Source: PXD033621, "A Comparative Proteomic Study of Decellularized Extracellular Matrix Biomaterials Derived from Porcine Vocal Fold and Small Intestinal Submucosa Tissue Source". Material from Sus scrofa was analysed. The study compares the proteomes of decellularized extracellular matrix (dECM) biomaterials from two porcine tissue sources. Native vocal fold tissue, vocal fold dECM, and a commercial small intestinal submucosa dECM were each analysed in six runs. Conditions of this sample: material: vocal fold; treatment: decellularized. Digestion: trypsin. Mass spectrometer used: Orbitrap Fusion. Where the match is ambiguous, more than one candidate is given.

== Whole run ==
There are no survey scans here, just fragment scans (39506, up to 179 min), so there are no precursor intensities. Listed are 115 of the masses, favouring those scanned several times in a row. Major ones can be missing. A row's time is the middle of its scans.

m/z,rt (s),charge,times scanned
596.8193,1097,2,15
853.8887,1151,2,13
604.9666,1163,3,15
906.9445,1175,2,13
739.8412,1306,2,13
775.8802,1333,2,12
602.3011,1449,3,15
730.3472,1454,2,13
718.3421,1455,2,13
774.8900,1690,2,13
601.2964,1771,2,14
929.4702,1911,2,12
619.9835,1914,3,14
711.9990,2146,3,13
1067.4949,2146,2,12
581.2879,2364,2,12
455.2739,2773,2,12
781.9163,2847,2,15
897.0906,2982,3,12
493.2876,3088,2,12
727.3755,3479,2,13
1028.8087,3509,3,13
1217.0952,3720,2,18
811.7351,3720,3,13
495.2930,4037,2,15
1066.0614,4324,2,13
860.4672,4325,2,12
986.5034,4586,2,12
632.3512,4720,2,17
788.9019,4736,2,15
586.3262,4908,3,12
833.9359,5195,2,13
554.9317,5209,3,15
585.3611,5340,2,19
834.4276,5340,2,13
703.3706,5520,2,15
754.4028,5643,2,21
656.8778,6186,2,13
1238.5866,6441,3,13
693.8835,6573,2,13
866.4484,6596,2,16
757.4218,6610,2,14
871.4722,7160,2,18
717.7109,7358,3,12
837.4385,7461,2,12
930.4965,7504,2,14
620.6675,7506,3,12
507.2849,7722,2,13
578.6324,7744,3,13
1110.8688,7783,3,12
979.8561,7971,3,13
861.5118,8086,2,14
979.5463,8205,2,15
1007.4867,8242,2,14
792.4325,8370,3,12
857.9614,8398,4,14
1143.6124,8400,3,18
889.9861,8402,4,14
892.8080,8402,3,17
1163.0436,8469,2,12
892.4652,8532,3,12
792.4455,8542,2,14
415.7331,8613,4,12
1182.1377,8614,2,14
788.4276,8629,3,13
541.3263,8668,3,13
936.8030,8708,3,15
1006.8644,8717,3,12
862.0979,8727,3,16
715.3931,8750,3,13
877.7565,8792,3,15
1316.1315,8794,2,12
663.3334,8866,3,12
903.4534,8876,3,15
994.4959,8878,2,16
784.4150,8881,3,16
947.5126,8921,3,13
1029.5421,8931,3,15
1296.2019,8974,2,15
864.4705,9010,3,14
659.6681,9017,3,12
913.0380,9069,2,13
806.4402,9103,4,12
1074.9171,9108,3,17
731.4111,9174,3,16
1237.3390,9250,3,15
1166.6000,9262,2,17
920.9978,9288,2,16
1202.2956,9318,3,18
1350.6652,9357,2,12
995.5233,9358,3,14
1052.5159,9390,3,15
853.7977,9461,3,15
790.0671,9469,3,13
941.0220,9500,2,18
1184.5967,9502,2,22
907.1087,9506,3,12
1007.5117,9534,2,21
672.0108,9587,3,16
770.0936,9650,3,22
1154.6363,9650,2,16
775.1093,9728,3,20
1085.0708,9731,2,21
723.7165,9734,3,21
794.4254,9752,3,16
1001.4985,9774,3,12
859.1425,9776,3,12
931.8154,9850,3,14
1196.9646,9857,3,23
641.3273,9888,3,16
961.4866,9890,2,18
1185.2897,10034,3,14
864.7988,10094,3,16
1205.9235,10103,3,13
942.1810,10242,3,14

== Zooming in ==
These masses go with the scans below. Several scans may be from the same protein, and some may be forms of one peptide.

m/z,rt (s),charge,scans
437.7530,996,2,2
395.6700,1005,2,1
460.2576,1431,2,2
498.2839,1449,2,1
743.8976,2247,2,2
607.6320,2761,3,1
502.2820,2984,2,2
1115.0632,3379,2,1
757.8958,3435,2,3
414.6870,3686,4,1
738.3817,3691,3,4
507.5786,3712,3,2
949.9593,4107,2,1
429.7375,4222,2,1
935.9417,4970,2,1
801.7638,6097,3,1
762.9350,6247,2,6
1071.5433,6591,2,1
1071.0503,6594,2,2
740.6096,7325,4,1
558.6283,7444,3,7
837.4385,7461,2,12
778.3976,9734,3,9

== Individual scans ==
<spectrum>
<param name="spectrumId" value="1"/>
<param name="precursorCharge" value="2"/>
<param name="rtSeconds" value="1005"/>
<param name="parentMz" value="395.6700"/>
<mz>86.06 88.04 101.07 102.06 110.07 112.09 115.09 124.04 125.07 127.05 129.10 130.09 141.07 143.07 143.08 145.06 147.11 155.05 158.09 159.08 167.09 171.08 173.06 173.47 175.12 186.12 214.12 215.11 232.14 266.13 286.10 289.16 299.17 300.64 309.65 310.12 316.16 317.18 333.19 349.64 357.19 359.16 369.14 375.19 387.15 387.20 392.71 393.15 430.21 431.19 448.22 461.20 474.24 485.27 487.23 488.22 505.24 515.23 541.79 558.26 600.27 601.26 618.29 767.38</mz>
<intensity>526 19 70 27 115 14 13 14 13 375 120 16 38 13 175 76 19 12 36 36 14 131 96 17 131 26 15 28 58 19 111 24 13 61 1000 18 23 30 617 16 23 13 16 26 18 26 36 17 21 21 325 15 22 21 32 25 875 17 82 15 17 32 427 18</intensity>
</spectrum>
Labelled peaks: 175.12 y1, 232.14 y2, 333.19 y3, 448.22 y4, 505.24 y5, 618.29 y6, 309.65 y6++, 173.06 b2, 286.10 b3, 158.09 y1-NH3, 215.11 y2-NH3, 316.16 y3-NH3, 430.21 y4-H2O, 431.19 y4-NH3, 487.23 y5-H2O, 488.22 y5-NH3, 600.27 y6-H2O, 601.26 y6-NH3, 300.64 y6-H2O++, 155.05 b2-H2O, 145.06 a2, 141.07 internal TG-H2O, 143.08 internal P(+15.99)G-CO, 159.08 internal TG, 171.08 internal P(+15.99)G, 387.15 internal P(+15.99)GDT, 88.04 D immonium, 112.09 R-NH3 immonium
Call: GDP(+15.99)GDTGR (prob. 0.90)
Protein: Collagen alpha-3(VI) chain (COL6A3, A0A8D1N6W3)

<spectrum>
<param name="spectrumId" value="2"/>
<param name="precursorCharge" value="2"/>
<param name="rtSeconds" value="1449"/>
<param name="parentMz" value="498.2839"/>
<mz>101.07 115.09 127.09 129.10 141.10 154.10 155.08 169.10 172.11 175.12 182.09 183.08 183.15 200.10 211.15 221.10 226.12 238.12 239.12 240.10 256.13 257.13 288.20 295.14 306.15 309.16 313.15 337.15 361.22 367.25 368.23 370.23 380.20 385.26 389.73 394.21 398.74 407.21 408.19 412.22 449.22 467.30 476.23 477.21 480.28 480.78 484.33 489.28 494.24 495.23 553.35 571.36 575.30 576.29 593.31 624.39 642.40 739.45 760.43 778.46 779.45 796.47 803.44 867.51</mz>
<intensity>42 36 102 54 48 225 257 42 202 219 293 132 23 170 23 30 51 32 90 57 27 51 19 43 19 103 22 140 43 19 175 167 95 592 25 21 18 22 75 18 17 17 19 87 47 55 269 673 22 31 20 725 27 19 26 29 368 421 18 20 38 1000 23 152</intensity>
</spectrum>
Labelled peaks: 175.12 y1, 288.20 y2, 385.26 y3, 484.33 y4, 571.36 y5, 642.40 y6, 739.45 y7, 370.23 y7++, 796.47 y8, 398.74 y8++, 867.51 y9, 200.10 b2, 257.13 b3, 367.25 y3-H2O, 368.23 y3-NH3, 467.30 y4-NH3, 553.35 y5-H2O, 624.39 y6-H2O, 361.22 y7-H2O++, 778.46 y8-H2O, 779.45 y8-NH3, 389.73 y8-H2O++, 182.09 b2-H2O, 183.08 b2-NH3, 239.12 b3-H2O, 240.10 b3-NH3, 337.15 b4-NH3, 407.21 b5-H2O, 408.19 b5-NH3, 494.24 b6-H2O, 495.23 b6-NH3, 593.31 b7-H2O, 803.44 b9-H2O, 101.07 a1, 172.11 a2, 489.28 prec-H2O++, 127.09 internal GP-CO, 141.10 internal PA-CO, 155.08 internal GP, 169.10 internal PA, 183.15 internal PL-CO, 211.15 internal PL, 226.12 internal AGP, 238.12 internal PAS-H2O, 256.13 internal PAS, 313.15 internal GPAS
Call: QAGPASVPLR (prob. 0.99)
Protein: Protein disulfide-isomerase (grp-58, E1CAJ5)

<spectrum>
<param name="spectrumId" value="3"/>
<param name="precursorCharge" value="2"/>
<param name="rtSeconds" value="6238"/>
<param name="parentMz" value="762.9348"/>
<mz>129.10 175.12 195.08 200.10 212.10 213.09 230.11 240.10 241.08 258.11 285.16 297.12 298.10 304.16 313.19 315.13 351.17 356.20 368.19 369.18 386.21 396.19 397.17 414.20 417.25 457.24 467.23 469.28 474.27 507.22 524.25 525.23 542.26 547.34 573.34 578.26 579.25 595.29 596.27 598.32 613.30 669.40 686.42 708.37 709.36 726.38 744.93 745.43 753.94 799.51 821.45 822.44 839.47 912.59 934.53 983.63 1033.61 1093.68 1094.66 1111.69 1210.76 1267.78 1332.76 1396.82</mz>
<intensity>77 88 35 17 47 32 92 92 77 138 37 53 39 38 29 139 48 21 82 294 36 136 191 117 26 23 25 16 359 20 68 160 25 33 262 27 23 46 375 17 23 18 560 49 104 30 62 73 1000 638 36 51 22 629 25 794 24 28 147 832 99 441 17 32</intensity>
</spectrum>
Labelled peaks: 175.12 y1, 304.16 y2, 417.25 y3, 474.27 y4, 573.34 y5, 686.42 y6, 799.51 y7, 912.59 y8, 983.63 y9, 1111.69 y10, 1210.76 y11, 1267.78 y12, 1396.82 y13, 258.11 b2, 315.13 b3, 414.20 b4, 542.26 b5, 613.30 b6, 726.38 b7, 839.47 b8, 457.24 y4-NH3, 669.40 y6-NH3, 1093.68 y10-H2O, 1094.66 y10-NH3, 547.34 y10-H2O++, 240.10 b2-H2O, 241.08 b2-NH3, 297.12 b3-H2O, 298.10 b3-NH3, 396.19 b4-H2O, 397.17 b4-NH3, 524.25 b5-H2O, 525.23 b5-NH3, 595.29 b6-H2O, 596.27 b6-NH3, 708.37 b7-H2O, 709.36 b7-NH3, 821.45 b8-H2O, 822.44 b8-NH3, 934.53 b9-H2O, 1033.61 b10-H2O, 1332.76 b13-H2O, 230.11 a2, 386.21 a4, 753.94 prec-H2O++, 200.10 internal QA, 285.16 internal GVQ, 313.19 internal QAL, 356.20 internal GVQA
Call: QEGVQALILVGLER (prob. 0.90)
Protein: Collagen alpha-3(VI) chain (COL6A3, A0A8D1N6W3)

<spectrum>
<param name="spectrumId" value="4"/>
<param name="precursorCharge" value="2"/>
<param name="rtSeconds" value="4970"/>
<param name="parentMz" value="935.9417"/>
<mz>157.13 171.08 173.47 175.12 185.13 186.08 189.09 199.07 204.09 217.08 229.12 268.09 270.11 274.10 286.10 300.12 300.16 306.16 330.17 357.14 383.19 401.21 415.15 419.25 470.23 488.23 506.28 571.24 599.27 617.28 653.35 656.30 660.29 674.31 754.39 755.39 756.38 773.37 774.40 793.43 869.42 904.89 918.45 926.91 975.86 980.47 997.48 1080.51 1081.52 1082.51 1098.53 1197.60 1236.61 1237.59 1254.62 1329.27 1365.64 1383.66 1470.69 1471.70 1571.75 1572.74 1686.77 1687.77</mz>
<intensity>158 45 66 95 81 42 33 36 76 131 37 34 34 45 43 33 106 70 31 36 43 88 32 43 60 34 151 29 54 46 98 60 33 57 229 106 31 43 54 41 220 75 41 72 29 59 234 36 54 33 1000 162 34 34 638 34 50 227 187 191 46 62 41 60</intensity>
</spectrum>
Labelled peaks: 175.12 y1, 306.16 y2, 419.25 y3, 506.28 y4, 653.35 y5, 754.39 y6, 869.42 y7, 997.48 y8, 1098.53 y9, 1197.60 y10, 1254.62 y11, 1383.66 y12, 1470.69 y13, 1571.75 y14, 1686.77 y15, 185.13 b2, 300.16 b3, 401.21 b4, 488.23 b5, 617.28 b6, 674.31 b7, 773.37 b8, 1080.51 y9-H2O, 1236.61 y11-H2O, 1237.59 y11-NH3, 383.19 b4-H2O, 470.23 b5-H2O, 599.27 b6-H2O, 656.30 b7-H2O, 157.13 a2, 171.08 internal TS-H2O, 189.09 internal TS, 199.07 internal DT-H2O, 217.08 internal DT, 229.12 internal LD, 330.17 internal LDT, 1471.70 y13 isotope, 1572.74 y14 isotope, 1687.77 y15 isotope
Call: ALDTSEGVTQDTFSLMR (prob. 0.99)
Protein: Collagen alpha-3(VI) chain (COL6A3, A0A8D1N6W3)

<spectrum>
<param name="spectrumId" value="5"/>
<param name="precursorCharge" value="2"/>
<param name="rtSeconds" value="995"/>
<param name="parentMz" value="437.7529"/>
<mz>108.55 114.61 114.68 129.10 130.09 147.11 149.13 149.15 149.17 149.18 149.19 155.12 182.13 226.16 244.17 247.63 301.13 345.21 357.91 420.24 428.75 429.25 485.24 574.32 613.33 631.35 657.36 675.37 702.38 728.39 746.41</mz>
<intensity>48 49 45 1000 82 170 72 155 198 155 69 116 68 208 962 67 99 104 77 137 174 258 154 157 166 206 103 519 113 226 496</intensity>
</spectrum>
Labelled peaks: 147.11 y1, 244.17 y2, 345.21 y3, 574.32 y6, 675.37 y7, 746.41 y8, 631.35 b7, 728.39 b8, 129.10 y1-H2O, 130.09 y1-NH3, 226.16 y2-H2O, 657.36 y7-H2O, 182.13 b2-H2O, 613.33 b7-H2O, 428.75 prec-H2O++, 429.25 prec-NH3++
Call: KATGTATPK (prob. 0.99)
Protein: a variant or close relative of Histone H2B (H2BC9, A0A8D0R4J0)

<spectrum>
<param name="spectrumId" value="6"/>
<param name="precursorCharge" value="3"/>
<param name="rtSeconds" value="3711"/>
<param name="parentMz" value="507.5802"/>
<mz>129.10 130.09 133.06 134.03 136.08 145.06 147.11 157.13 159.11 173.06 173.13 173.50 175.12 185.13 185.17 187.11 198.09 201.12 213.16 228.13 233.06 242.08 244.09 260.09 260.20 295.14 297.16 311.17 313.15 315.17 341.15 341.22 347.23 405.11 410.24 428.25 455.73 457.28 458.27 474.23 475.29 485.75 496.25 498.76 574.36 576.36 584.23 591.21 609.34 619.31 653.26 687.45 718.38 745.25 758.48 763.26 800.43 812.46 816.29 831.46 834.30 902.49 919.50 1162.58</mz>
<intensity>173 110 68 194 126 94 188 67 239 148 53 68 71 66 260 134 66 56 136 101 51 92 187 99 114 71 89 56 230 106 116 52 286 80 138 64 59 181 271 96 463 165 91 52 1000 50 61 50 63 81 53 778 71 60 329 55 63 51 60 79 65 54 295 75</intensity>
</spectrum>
Labelled peaks: 147.11 y1, 260.20 y2, 347.23 y3, 475.29 y4, 574.36 y5, 687.45 y6, 758.48 y7, 919.50 y8, 1162.58 y10, 173.06 b2, 260.09 b3, 763.26 b7, 834.30 b8, 129.10 y1-H2O, 130.09 y1-NH3, 457.28 y4-H2O, 458.27 y4-NH3, 242.08 b3-H2O, 341.15 b4-H2O, 584.23 b6-H2O, 745.25 b7-H2O, 816.29 b8-H2O, 145.06 a2, 157.13 internal AL-CO, 159.11 internal SV-CO, 173.13 internal SI-CO, 185.13 internal AL, 185.17 internal LV-CO, 187.11 internal SV, 201.12 internal SI, 213.16 internal LV, 228.13 internal VQ, 233.06 internal C(+58.01)A, 244.09 internal DQ, 297.16 internal VQS-H2O, 315.17 internal VQS, 341.22 internal LVQ, 405.11 internal DQC(+58.01), 428.25 internal LVQS
Call: GDSVDQC(+58.01)ALVQSIK (prob. 0.99)
Protein: Collagen alpha-3(VI) chain (COL6A3, A0A8D1N6W3)

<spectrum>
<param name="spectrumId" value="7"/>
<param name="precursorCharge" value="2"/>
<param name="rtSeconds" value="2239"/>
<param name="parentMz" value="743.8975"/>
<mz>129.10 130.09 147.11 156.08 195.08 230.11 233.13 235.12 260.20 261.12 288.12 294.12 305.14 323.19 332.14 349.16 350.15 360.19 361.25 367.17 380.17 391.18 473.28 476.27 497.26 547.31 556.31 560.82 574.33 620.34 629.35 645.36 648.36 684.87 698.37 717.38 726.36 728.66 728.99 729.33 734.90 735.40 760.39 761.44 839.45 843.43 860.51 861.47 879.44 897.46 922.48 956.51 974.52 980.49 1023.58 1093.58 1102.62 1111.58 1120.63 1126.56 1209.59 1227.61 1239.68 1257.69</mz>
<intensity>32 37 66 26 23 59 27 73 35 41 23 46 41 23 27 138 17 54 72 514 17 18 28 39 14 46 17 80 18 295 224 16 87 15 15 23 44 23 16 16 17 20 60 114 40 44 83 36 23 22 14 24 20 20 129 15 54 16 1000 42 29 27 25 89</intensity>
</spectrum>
Labelled peaks: 147.11 y1, 260.20 y2, 361.25 y3, 476.27 y4, 547.31 y5, 648.36 y6, 761.44 y7, 860.51 y8, 1023.58 y9, 1120.63 y10, 560.82 y10++, 1257.69 y11, 629.35 y11++, 230.11 b2, 367.17 b3, 726.36 b6, 839.45 b7, 1126.56 b10, 1227.61 b11, 129.10 y1-H2O, 130.09 y1-NH3, 1102.62 y10-H2O, 1239.68 y11-H2O, 620.34 y11-H2O++, 684.87 y12-NH3++, 349.16 b3-H2O, 922.48 b8-H2O, 497.26 b9-H2O++, 1209.59 b11-H2O, 698.37 a6, 734.90 prec-H2O++, 233.13 internal PY-CO, 235.12 internal HP, 261.12 internal PY, 360.19 internal PYV, 473.28 internal PYVL, 574.33 internal PYVLT, 645.36 internal PYVLTA, 735.40 prec-H2O++ isotope
Call: TQHPYVLTADTLK (prob. 0.99)
Protein: Collagen alpha-3(VI) chain (COL6A3, A0A8D1N6W3)

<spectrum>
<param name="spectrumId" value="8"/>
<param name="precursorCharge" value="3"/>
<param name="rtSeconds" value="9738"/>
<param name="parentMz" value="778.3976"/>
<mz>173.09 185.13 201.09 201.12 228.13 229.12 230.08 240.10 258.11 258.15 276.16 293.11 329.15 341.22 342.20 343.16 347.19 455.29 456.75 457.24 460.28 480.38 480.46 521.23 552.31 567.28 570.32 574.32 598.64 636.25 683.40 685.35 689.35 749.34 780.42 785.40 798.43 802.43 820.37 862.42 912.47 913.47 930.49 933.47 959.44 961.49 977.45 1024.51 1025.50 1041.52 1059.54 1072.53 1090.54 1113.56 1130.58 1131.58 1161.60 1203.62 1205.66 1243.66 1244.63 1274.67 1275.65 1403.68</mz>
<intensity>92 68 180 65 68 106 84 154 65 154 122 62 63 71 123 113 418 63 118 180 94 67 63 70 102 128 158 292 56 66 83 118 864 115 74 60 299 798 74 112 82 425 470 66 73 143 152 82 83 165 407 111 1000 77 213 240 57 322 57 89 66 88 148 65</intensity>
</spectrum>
Labelled peaks: 276.16 y2, 347.19 y3, 460.28 y4, 574.32 y5, 689.35 y6, 802.43 y7, 930.49 y8, 1059.54 y9, 1130.58 y10, 1243.66 y11, 229.12 b2, 342.20 b3, 455.29 b4, 570.32 b5, 683.40 b6, 798.43 b7, 961.49 b8, 1090.54 b9, 1203.62 b10, 1274.67 b11, 258.15 y2-H2O, 913.47 y8-NH3, 456.75 y8-H2O++, 457.24 y8-NH3++, 1041.52 y9-H2O, 552.31 b5-H2O, 780.42 b7-H2O, 1072.53 b9-H2O, 201.12 a2, 173.09 internal AE-CO, 185.13 internal LA, 201.09 internal AE, 228.13 internal NI, 230.08 internal DN, 240.10 internal EQ-H2O, 258.11 internal EQ, 293.11 internal YE, 329.15 internal AEQ, 343.16 internal LDN, 1131.58 y10 isotope
Call: LN(+0.98)LLDLDYELAEQLDNIAEK (prob. 0.95)
Protein: Collagen alpha-3(VI) chain (COL6A3, A0A8D1N6W3)

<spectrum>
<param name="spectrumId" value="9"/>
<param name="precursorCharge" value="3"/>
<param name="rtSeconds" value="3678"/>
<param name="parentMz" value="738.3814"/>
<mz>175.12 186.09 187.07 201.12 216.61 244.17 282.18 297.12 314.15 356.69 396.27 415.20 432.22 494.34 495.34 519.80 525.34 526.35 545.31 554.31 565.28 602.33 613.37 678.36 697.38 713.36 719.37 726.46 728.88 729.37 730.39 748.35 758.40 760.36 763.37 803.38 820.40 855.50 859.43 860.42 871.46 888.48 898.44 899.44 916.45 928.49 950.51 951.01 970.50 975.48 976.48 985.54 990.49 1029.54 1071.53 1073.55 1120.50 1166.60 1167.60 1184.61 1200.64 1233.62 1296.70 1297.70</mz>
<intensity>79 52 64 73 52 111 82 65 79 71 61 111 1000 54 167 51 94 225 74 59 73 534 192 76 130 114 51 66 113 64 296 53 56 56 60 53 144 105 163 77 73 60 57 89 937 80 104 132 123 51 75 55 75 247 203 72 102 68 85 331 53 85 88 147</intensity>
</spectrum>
Labelled peaks: 175.12 y1, 432.22 y4, 216.61 y4++, 545.31 y5, 602.33 y6, 730.39 y7, 859.43 y8, 916.45 y9, 1029.54 y10, 1296.70 y13, 697.38 y14++, 950.51 y20++, 314.15 b4, 565.28 b7, 820.40 b10, 1071.53 b13, 1184.61 b14, 1297.70 b15, 415.20 y4-NH3, 713.36 y7-NH3, 356.69 y7-H2O++, 898.44 y9-H2O, 970.50 y21-NH3++, 297.12 b4-NH3, 803.38 b10-NH3, 899.44 b11-H2O, 1166.60 b14-H2O, 1167.60 b14-NH3, 186.09 internal QG, 187.07 internal GE, 951.01 y20++ isotope
Call: GAQGPPGPTGPPGLIGEQGIP(+15.99)GSR (prob. 0.70)
Protein: Collagen alpha-3(VI) chain (COL6A3, A0A8D1N6W3), if the peptide is right

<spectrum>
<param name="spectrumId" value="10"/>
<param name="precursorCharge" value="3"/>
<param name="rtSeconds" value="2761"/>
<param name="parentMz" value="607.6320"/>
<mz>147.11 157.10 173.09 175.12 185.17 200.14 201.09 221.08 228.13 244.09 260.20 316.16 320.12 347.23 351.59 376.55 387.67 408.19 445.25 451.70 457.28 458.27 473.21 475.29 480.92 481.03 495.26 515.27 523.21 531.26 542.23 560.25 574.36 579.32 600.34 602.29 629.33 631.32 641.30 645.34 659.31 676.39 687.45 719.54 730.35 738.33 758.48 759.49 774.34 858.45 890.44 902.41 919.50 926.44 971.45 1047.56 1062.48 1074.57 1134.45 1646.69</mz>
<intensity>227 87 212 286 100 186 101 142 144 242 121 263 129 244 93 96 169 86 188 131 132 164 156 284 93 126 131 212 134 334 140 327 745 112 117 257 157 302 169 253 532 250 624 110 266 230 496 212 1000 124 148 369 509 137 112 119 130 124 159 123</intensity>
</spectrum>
Compared with scan 6, this peptide measures about 300.16 Da heavier. The peaks in common include scan 6's y1, y2, y3, y4, y5, y6, y7 and y8. Shifted by that mass: scan 6's b2 to 473.21 (b5 here), b3 to 560.25 (b6 here), b8 to 1134.45 (b11 here).
Labelled peaks: 147.11 y1, 260.20 y2, 347.23 y3, 475.29 y4, 574.36 y5, 687.45 y6, 758.48 y7, 919.50 y8, 1047.56 y9, 631.32 y11++, 473.21 b5, 560.25 b6, 659.31 b7, 774.34 b8, 387.67 b8++, 902.41 b9, 451.70 b9++, 1134.45 b11, 457.28 y4-H2O, 458.27 y4-NH3, 515.27 y9-H2O++, 542.23 b6-H2O, 641.30 b7-H2O, 523.21 b10-H2O++, 200.14 internal VQ-CO, 228.13 internal VQ, 244.09 internal DQ
Call: GSRGDSVDQC(+58.01)ALVQSIK (prob. 0.99)
Protein: Collagen alpha-3(VI) chain (COL6A3, A0A8D1N6W3)

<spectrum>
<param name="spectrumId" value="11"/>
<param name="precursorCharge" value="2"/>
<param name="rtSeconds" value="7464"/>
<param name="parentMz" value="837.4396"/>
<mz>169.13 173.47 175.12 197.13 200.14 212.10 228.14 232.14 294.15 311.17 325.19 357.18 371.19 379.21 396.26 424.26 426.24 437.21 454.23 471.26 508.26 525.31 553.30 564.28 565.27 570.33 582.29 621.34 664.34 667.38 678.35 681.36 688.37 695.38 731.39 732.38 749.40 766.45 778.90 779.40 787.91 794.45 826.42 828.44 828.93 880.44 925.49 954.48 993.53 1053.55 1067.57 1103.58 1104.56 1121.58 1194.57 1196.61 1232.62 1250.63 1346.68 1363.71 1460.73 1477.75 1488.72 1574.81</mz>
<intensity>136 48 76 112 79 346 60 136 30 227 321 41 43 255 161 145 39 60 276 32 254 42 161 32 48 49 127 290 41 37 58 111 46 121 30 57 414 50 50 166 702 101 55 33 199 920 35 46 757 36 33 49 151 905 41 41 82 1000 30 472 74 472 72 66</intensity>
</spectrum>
Labelled peaks: 175.12 y1, 232.14 y2, 379.21 y3, 508.26 y4, 621.34 y5, 749.40 y6, 880.44 y7, 993.53 y8, 1121.58 y9, 1250.63 y10, 1363.71 y11, 1477.75 y12, 1574.81 y13, 787.91 y13++, 197.13 b2, 311.17 b3, 424.26 b4, 553.30 b5, 681.36 b6, 794.45 b7, 925.49 b8, 1053.55 b9, 731.39 y6-H2O, 732.38 y6-NH3, 1103.58 y9-H2O, 1104.56 y9-NH3, 1232.62 y10-H2O, 1346.68 y11-NH3, 1460.73 y12-NH3, 778.90 y13-H2O++, 779.40 y13-NH3++, 294.15 b3-NH3, 664.34 b6-NH3, 169.13 a2, 396.26 a4, 525.31 a5, 766.45 a7, 828.44 prec-H2O++, 828.93 prec-NH3++, 200.14 internal NL-CO, 212.10 internal PN, 228.14 internal NL, 325.19 internal PNL, 357.18 internal NLE, 371.19 internal LEQ, 454.23 internal PNLE, 582.29 internal PNLEQ, 695.38 internal PNLEQL
Call: VPNLEQLMQLEFGR (prob. 0.99)
Protein: Collagen alpha-3(VI) chain (COL6A3, A0A8D1N6W3)

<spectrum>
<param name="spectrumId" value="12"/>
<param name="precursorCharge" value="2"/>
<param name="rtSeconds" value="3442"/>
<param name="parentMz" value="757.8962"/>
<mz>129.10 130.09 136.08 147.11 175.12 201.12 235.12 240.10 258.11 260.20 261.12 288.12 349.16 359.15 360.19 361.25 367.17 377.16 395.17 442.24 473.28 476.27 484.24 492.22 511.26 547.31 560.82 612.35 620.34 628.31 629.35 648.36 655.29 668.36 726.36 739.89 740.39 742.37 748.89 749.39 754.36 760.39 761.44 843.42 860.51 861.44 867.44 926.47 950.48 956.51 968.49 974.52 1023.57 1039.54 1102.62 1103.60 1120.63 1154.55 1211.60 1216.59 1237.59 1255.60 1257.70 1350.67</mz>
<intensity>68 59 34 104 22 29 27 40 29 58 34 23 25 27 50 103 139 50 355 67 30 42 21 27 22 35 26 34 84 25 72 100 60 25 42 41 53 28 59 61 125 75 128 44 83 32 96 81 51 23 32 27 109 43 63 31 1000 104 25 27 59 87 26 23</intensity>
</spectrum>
Compared with scan 7, the neutral mass is about 28.00 Da heavier. Recurring here: scan 7's y6, y7, y8, y9, y10, y10++, y11 and y11++. Moved by the same mass: scan 7's b2 to 258.11, b3 to 395.17, b6 to 754.36, b7 to 867.44, b10 to 1154.55.
Labelled peaks: 147.11 y1, 260.20 y2, 361.25 y3, 476.27 y4, 547.31 y5, 648.36 y6, 761.44 y7, 860.51 y8, 1023.57 y9, 1120.63 y10, 560.82 y10++, 1257.70 y11, 629.35 y11++, 258.11 b2, 395.17 b3, 492.22 b4, 655.29 b5, 754.36 b6, 867.44 b7, 968.49 b8, 1154.55 b10, 1255.60 b11, 628.31 b11++, 129.10 y1-H2O, 130.09 y1-NH3, 1102.62 y10-H2O, 1103.60 y10-NH3, 620.34 y11-H2O++, 240.10 b2-H2O, 377.16 b3-H2O, 950.48 b8-H2O, 511.26 b9-H2O++, 1237.59 b11-H2O, 1350.67 b12-H2O, 367.17 a3, 726.36 a6, 748.89 prec-H2O++, 749.39 prec-NH3++, 235.12 internal HP, 261.12 internal PY, 288.12 internal TAD, 360.19 internal PYV, 473.28 internal PYVL, 136.08 Y immonium
Call: (+27.99)-TQHPYVLTADTLK (prob. 0.65); alternatively T(+27.99)QHPYVLTADTLK (prob. 0.20)
Positional isomers that this scan does not fully resolve.
Protein: Collagen alpha-3(VI) chain (COL6A3, A0A8D1N6W3)

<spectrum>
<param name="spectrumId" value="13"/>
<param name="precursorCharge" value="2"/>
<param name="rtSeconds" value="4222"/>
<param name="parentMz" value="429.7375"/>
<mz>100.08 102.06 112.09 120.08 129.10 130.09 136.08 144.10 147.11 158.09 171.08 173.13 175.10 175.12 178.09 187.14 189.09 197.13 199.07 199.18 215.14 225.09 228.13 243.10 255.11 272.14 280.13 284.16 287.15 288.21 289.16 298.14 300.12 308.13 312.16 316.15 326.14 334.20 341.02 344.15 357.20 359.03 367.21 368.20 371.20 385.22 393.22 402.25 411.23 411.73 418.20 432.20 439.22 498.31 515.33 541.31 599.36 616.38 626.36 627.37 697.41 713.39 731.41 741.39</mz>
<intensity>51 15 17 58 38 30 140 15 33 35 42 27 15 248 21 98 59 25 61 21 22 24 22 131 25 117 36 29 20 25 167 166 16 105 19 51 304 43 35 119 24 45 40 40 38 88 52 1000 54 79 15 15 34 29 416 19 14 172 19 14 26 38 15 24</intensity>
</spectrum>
Labelled peaks: 175.12 y1, 289.16 y2, 402.25 y3, 515.33 y4, 616.38 y5, 731.41 y6, 243.10 b2, 344.15 b3, 158.09 y1-NH3, 272.14 y2-NH3, 385.22 y3-NH3, 498.31 y4-NH3, 599.36 y5-NH3, 713.39 y6-H2O, 357.20 y6-H2O++, 225.09 b2-H2O, 326.14 b3-H2O, 439.22 b4-H2O, 100.08 a1, 316.15 a3, 187.14 internal TI-CO, 197.13 internal TI-H2O, 215.14 internal TI, 228.13 internal LN, 112.09 R-NH3 immonium
Call: (+27.99)-VDTILNR (prob. 0.90)
Protein: Collagen alpha-3(VI) chain (COL6A3, A0A8D1N6W3)

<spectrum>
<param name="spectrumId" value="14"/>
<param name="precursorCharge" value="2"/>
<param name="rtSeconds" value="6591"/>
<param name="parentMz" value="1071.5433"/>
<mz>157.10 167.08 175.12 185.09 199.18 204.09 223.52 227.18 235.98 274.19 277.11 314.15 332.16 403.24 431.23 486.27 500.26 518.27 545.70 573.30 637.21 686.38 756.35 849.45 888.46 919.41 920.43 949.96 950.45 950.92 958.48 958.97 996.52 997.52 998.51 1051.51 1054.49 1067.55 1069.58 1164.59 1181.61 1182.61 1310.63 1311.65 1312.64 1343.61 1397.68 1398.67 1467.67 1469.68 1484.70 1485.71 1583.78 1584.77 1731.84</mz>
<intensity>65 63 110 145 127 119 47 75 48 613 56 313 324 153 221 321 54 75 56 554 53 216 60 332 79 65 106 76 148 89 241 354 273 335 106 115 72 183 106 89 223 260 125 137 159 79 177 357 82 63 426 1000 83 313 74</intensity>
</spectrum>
Labelled peaks: no assignments
Call: unknown

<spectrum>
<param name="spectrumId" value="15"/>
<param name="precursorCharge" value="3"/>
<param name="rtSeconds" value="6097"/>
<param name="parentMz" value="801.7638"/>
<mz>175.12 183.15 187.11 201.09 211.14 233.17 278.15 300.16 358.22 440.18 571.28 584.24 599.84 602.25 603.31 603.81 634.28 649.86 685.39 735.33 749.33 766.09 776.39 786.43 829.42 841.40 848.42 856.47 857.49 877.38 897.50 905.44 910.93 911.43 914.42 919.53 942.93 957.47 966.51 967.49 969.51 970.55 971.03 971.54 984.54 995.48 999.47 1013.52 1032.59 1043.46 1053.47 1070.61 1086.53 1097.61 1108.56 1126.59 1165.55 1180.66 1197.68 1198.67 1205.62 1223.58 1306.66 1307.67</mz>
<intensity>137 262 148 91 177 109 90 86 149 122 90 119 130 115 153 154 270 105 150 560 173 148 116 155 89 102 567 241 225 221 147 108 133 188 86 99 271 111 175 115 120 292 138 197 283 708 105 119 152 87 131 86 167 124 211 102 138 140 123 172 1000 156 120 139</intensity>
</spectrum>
Labelled peaks: 175.12 y1, 634.28 y5, 735.33 y6, 848.42 y7, 995.48 y8, 1108.56 y9, 1205.62 y10, 603.31 y10++, 1306.66 y11, 201.09 b2, 300.16 b3, 856.47 b8, 984.54 b10, 1097.61 b11, 1198.67 b12, 599.84 b12++, 966.51 b10-H2O, 967.49 b10-NH3, 1180.66 b12-H2O, 183.15 internal PL-CO, 211.14 internal PL, 358.22 internal PLF, 603.81 y10++ isotope, 1307.67 y11 isotope
Call: EAVLKLSDAGITPLFLTSQEDR (prob. 0.99)
Protein: Collagen alpha-3(VI) chain (COL6A3, A0A8D1N6W3)

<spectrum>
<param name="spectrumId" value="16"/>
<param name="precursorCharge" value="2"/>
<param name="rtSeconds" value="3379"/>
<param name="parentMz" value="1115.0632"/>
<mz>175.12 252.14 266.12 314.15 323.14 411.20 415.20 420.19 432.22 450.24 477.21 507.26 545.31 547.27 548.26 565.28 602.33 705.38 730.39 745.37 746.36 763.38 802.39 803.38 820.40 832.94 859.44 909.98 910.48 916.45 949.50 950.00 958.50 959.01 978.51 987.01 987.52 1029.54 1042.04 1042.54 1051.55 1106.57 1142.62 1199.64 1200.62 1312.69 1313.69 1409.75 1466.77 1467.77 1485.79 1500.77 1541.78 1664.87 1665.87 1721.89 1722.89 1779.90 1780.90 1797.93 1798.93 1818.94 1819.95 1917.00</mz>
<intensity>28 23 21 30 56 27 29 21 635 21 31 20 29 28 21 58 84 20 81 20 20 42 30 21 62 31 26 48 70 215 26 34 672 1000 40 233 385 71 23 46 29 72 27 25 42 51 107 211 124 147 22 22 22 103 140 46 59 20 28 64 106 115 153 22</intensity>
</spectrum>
Labelled peaks: 175.12 y1, 432.22 y4, 545.31 y5, 602.33 y6, 730.39 y7, 859.44 y8, 916.45 y9, 1029.54 y10, 1142.62 y11, 1199.64 y12, 1312.69 y13, 1409.75 y14, 705.38 y14++, 1466.77 y15, 1664.87 y17, 832.94 y17++, 1721.89 y18, 1818.94 y19, 909.98 y19++, 958.50 y20++, 987.01 y21++, 314.15 b4, 411.20 b5, 565.28 b7, 763.38 b9, 820.40 b10, 1200.62 b14, 1313.69 b15, 1797.93 b20, 415.20 y4-NH3, 949.50 y20-H2O++, 1042.04 y22-H2O++, 1042.54 y22-NH3++, 547.27 b7-H2O, 745.37 b9-H2O, 802.39 b10-H2O, 803.38 b10-NH3, 1779.90 b20-H2O, 1780.90 b20-NH3, 1106.57 prec-NH3++, 252.14 internal GPP, 450.24 internal PPGPT, 507.26 internal PPGPTG, 910.48 y19++ isotope, 950.00 y20-H2O++ isotope, 959.01 y20++ isotope, 987.52 y21++ isotope, 1467.77 y15 isotope, 1665.87 y17 isotope, 1722.89 y18 isotope, 1798.93 b20 isotope, 1819.95 y19 isotope
Call: GAQGPPGPTGPP(+15.99)GLIGEQGIP(+15.99)GSR (prob. 0.75)
Protein: Collagen alpha-3(VI) chain (COL6A3, A0A8D1N6W3), if the peptide is right

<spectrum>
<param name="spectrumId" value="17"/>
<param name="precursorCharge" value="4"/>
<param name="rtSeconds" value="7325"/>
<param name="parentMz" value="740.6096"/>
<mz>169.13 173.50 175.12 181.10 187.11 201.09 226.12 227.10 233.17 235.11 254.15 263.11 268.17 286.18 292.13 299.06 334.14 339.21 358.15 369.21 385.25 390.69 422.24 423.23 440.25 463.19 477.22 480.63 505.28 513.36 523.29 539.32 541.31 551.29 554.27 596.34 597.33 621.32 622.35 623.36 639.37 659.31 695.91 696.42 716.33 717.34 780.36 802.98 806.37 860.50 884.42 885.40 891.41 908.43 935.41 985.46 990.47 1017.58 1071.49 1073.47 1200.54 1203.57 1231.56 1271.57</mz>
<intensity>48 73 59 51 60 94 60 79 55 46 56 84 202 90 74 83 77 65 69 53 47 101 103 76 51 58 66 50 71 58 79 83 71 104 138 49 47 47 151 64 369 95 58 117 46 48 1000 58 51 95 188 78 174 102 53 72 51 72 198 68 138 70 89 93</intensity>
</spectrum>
Labelled peaks: 423.23 y3, 554.27 y4, 780.36 y6, 390.69 y6++, 908.43 y7, 1071.49 y8, 1200.54 y9, 1271.57 y10, 187.11 b2, 286.18 b3, 385.25 b4, 891.41 y7-NH3, 268.17 b3-H2O, 539.32 b6-H2O, 226.12 internal PAG, 254.15 internal GPV, 334.14 internal AFD, 358.15 internal PEM, 422.24 internal PAGPV, 463.19 internal EAFD, 551.29 internal PAGPVE, 659.31 internal PVEAFD
Call: VSVVATTPAGPVEAFDFAEYQPEMFEK (prob. 0.90)
Protein: Collagen alpha-3(VI) chain (COL6A3, A0A8D1N6W3)

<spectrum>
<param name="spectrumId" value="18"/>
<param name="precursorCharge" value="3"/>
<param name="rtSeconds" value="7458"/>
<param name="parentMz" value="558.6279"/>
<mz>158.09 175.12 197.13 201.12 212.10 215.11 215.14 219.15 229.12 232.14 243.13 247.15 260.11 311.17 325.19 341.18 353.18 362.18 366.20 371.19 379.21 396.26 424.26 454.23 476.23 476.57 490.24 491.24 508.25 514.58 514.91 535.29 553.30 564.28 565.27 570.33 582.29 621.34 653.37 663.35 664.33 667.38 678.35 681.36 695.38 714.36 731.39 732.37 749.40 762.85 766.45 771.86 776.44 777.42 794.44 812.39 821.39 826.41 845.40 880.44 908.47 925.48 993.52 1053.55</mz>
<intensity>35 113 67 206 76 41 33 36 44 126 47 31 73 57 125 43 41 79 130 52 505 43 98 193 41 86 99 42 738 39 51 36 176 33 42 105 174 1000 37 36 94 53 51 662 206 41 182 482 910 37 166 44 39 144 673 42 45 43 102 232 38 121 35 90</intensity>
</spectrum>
The same neutral mass as scan 11, in a different charge state and at about the same time. The peaks in common include scan 11's y1, y2, y3, y4, y5, y6, y7 and y8.
Labelled peaks: 175.12 y1, 232.14 y2, 379.21 y3, 508.25 y4, 621.34 y5, 749.40 y6, 880.44 y7, 993.52 y8, 197.13 b2, 311.17 b3, 424.26 b4, 553.30 b5, 681.36 b6, 794.44 b7, 925.48 b8, 1053.55 b9, 158.09 y1-NH3, 215.11 y2-NH3, 362.18 y3-NH3, 490.24 y4-H2O, 731.39 y6-H2O, 732.37 y6-NH3, 366.20 y6-H2O++, 535.29 b5-H2O, 663.35 b6-H2O, 664.33 b6-NH3, 776.44 b7-H2O, 777.42 b7-NH3, 908.47 b8-NH3, 396.26 a4, 653.37 a6, 766.45 a7, 212.10 internal PN, 215.14 internal LE-CO, 243.13 internal LE, 260.11 internal MQ, 325.19 internal PNL, 353.18 internal LEQ-H2O, 371.19 internal LEQ, 454.23 internal PNLE, 582.29 internal PNLEQ, 695.38 internal PNLEQL
Call: VPNLEQLMQLEFGR (prob. 0.98)
Protein: Collagen alpha-3(VI) chain (COL6A3, A0A8D1N6W3)

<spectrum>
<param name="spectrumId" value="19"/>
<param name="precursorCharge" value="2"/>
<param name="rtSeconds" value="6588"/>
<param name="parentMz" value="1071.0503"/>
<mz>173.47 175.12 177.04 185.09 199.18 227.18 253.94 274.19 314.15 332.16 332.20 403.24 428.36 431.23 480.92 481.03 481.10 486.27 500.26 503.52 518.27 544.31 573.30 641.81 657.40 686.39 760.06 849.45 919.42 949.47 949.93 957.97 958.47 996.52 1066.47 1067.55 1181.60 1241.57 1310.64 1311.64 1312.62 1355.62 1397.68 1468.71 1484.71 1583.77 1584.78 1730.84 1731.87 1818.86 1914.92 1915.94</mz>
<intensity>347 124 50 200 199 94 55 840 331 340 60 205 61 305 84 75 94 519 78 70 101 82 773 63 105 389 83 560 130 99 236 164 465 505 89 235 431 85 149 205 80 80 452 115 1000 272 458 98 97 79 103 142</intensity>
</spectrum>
Labelled peaks: 175.12 y1, 274.19 y2, 486.27 y4, 573.30 y5, 686.39 y6, 849.45 y7, 996.52 y8, 1067.55 y9, 1181.60 y10, 1310.64 y11, 1397.68 y12, 1484.71 y13, 1583.77 y14, 1730.84 y15, 1914.92 y17, 957.97 y17++, 227.18 b2, 657.40 b6, 199.18 a2, 185.09 internal PS, 314.15 internal PSF-H2O, 332.16 internal PSF, 431.23 internal PSFV, 1311.64 y11 isotope, 1584.78 y14 isotope, 1915.94 y17 isotope
Call: LLPSFVSSENAFYLSPDVR (prob. 0.99)
Protein: Collagen alpha-3(VI) chain (COL6A3, A0A8D1N6W3)

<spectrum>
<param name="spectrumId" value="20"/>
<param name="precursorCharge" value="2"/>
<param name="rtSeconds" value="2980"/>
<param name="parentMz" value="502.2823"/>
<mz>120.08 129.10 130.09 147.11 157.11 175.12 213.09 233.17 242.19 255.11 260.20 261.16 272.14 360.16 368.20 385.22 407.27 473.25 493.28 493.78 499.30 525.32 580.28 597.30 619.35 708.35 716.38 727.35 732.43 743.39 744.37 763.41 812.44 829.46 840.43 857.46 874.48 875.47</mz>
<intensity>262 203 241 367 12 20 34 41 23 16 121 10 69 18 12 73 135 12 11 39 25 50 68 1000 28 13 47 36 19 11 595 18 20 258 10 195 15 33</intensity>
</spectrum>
Labelled peaks: 147.11 y1, 260.20 y2, 407.27 y3, 619.35 y5, 732.43 y6, 272.14 b2, 385.22 b3, 597.30 b5, 744.37 b6, 857.46 b7, 129.10 y1-H2O, 130.09 y1-NH3, 242.19 y2-H2O, 255.11 b2-NH3, 368.20 b3-NH3, 580.28 b5-NH3, 727.35 b6-NH3, 840.43 b7-NH3, 716.38 a6, 829.46 a7, 493.28 prec-H2O++, 493.78 prec-NH3++, 213.09 internal PD, 233.17 internal FL-CO, 261.16 internal FL, 360.16 internal PDF, 120.08 F immonium
Call: RDLPDFLK (prob. 0.99)
Protein: Collagen alpha-3(VI) chain (COL6A3, A0A8D1N6W3)

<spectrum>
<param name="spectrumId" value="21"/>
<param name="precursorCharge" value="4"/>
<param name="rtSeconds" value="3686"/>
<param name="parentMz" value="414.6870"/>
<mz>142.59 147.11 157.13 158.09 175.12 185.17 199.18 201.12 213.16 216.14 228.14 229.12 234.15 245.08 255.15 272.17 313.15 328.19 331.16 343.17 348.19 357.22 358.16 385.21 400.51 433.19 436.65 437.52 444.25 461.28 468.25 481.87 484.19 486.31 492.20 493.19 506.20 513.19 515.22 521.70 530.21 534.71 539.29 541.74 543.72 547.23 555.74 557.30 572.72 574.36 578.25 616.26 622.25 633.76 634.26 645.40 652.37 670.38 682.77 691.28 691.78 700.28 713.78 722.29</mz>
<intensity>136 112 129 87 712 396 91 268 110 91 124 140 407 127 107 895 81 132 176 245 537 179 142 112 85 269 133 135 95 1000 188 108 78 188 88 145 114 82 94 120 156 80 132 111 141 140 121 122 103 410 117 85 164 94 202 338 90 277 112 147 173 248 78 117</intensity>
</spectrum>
Labelled peaks: 175.12 y1, 272.17 y2, 433.19 y3, 547.23 y4, 634.26 y5, 436.65 y7++, 493.19 y8++, 543.72 y9++, 722.29 y12++, 213.16 b2, 328.19 b3, 158.09 y1-NH3, 255.15 y2-NH3, 530.21 y4-NH3, 616.26 y5-H2O, 484.19 y8-H2O++, 534.71 y9-H2O++, 713.78 y12-NH3++, 185.17 a2, 358.16 internal DEL
Call: IVDELTIAESNC(+58.01)PR with a calcium ion in place of two protons (+37.947 Da); the site is not settled (prob. 0.90)
Protein: Collagen alpha-3(VI) chain (COL6A3, A0A8D1N6W3)

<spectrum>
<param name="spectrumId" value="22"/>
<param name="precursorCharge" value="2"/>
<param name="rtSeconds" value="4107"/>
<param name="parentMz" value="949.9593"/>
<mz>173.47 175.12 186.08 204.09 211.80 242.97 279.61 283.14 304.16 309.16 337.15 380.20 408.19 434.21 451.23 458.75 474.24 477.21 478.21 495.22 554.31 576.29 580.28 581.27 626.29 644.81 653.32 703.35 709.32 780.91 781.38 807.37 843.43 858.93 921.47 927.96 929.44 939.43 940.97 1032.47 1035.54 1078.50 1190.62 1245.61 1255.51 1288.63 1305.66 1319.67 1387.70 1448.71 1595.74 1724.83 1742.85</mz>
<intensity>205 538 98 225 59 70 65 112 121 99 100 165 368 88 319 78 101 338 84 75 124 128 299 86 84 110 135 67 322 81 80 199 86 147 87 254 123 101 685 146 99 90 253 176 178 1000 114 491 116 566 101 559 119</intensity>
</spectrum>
Labelled peaks: 175.12 y1, 304.16 y2, 451.23 y3, 580.28 y4, 709.32 y5, 1305.66 y10, 653.32 y10++, 858.93 y15++, 337.15 b4, 408.19 b5, 495.22 b6, 1190.62 b12, 1319.67 b13, 1448.71 b14, 1724.83 b16, 434.21 y3-NH3, 1288.63 y10-NH3, 644.81 y10-NH3++, 1387.70 y11-NH3, 477.21 b6-H2O, 576.29 b7-H2O, 309.16 a4, 380.20 a5, 940.97 prec-H2O++
Call: (-17.03)-QAGPASVPLRTEEEFER (prob. 0.90)
Protein: a variant or close relative of Protein disulfide-isomerase (grp-58, E1CAJ5)

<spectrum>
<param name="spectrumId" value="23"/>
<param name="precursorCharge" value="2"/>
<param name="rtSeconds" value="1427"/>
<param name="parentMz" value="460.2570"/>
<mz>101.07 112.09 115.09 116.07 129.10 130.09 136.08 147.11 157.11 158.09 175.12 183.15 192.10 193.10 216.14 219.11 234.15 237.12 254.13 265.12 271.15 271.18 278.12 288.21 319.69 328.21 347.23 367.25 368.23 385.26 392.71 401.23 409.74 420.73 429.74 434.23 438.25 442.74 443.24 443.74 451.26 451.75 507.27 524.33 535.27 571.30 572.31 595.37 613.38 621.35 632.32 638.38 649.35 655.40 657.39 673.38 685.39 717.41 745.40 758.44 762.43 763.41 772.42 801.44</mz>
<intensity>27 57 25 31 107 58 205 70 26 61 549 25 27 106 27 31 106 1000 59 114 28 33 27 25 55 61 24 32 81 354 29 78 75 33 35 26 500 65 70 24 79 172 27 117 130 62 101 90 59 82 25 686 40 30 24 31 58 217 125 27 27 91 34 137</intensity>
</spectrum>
Labelled peaks: 175.12 y1, 288.21 y2, 385.26 y3, 271.18 y4++, 655.40 y5, 328.21 y5++, 409.74 y6++, 265.12 b2, 535.27 b4, 632.32 b5, 745.40 b6, 157.11 y1-H2O, 158.09 y1-NH3, 367.25 y3-H2O, 368.23 y3-NH3, 524.33 y4-NH3, 638.38 y5-NH3, 319.69 y5-NH3++, 801.44 y6-NH3, 401.23 y6-NH3++, 237.12 a2, 507.27 a4, 717.41 a6, 451.26 prec-H2O++, 451.75 prec-NH3++, 271.15 internal NR, 278.12 internal YN, 112.09 R-NH3 immonium, 136.08 Y immonium
Call: TYNRPLR (prob. 0.99)
Protein: Collagen alpha-3(VI) chain (COL6A3, A0A8D1N6W3)

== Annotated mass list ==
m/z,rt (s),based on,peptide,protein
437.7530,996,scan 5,KATGTATPK,a variant or close relative of H2BC9
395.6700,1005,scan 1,GDP(+15.99)GDTGR,COL6A3
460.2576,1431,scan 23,TYNRPLR,COL6A3
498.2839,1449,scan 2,QAGPASVPLR,grp-58
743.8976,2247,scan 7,TQHPYVLTADTLK,COL6A3
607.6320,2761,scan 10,GSRGDSVDQC(+58.01)ALVQSIK,COL6A3
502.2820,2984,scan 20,RDLPDFLK,COL6A3
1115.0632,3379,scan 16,GAQGPPGPTGPP(+15.99)GLIGEQGIP(+15.99)GSR (uncertain),"COL6A3, if the peptide is right"
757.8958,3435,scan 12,(+27.99)-TQHPYVLTADTLK (site uncertain),COL6A3
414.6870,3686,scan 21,"IVDELTIAESNC(+58.01)PR and a calcium ion in place of two protons (+37.947 Da), position not fixed by the fragments",COL6A3
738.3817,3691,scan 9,GAQGPPGPTGPPGLIGEQGIP(+15.99)GSR (uncertain),"COL6A3, if the peptide is right"
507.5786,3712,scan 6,GDSVDQC(+58.01)ALVQSIK,COL6A3
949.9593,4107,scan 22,(-17.03)-QAGPASVPLRTEEEFER,a variant or close relative of grp-58
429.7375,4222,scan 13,(+27.99)-VDTILNR,COL6A3
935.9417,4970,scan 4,ALDTSEGVTQDTFSLMR,COL6A3
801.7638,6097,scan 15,EAVLKLSDAGITPLFLTSQEDR,COL6A3
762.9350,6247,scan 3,QEGVQALILVGLER,COL6A3
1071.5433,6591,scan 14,no label,-
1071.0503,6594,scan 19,LLPSFVSSENAFYLSPDVR,COL6A3
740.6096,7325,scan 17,VSVVATTPAGPVEAFDFAEYQPEMFEK,COL6A3
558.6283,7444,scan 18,VPNLEQLMQLEFGR,COL6A3
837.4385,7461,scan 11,VPNLEQLMQLEFGR,COL6A3
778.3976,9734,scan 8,LN(+0.98)LLDLDYELAEQLDNIAEK,COL6A3

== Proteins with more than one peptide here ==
- Scans 1, 3, 4, 6, 7, 8, 10, 11, 12, 13, 15, 17, 18, 19, 20, 21 and 23: 15 peptides of Collagen alpha-3(VI) chain (COL6A3, A0A8D1N6W3). These scans cover residues 1655-1661, 1680-1706, 1712-1724, 1764-1791, 1794-1820, 1948-1955, 2161-2177, 2199-2215, 2221-2234, 2321-2342, 2365-2372 and 2608-2626 of its 2917 residues. Scans 9 and 16 may belong here too.
- Scans 2 and 22: 2 peptides of Protein disulfide-isomerase (grp-58, E1CAJ5) or of its close relatives.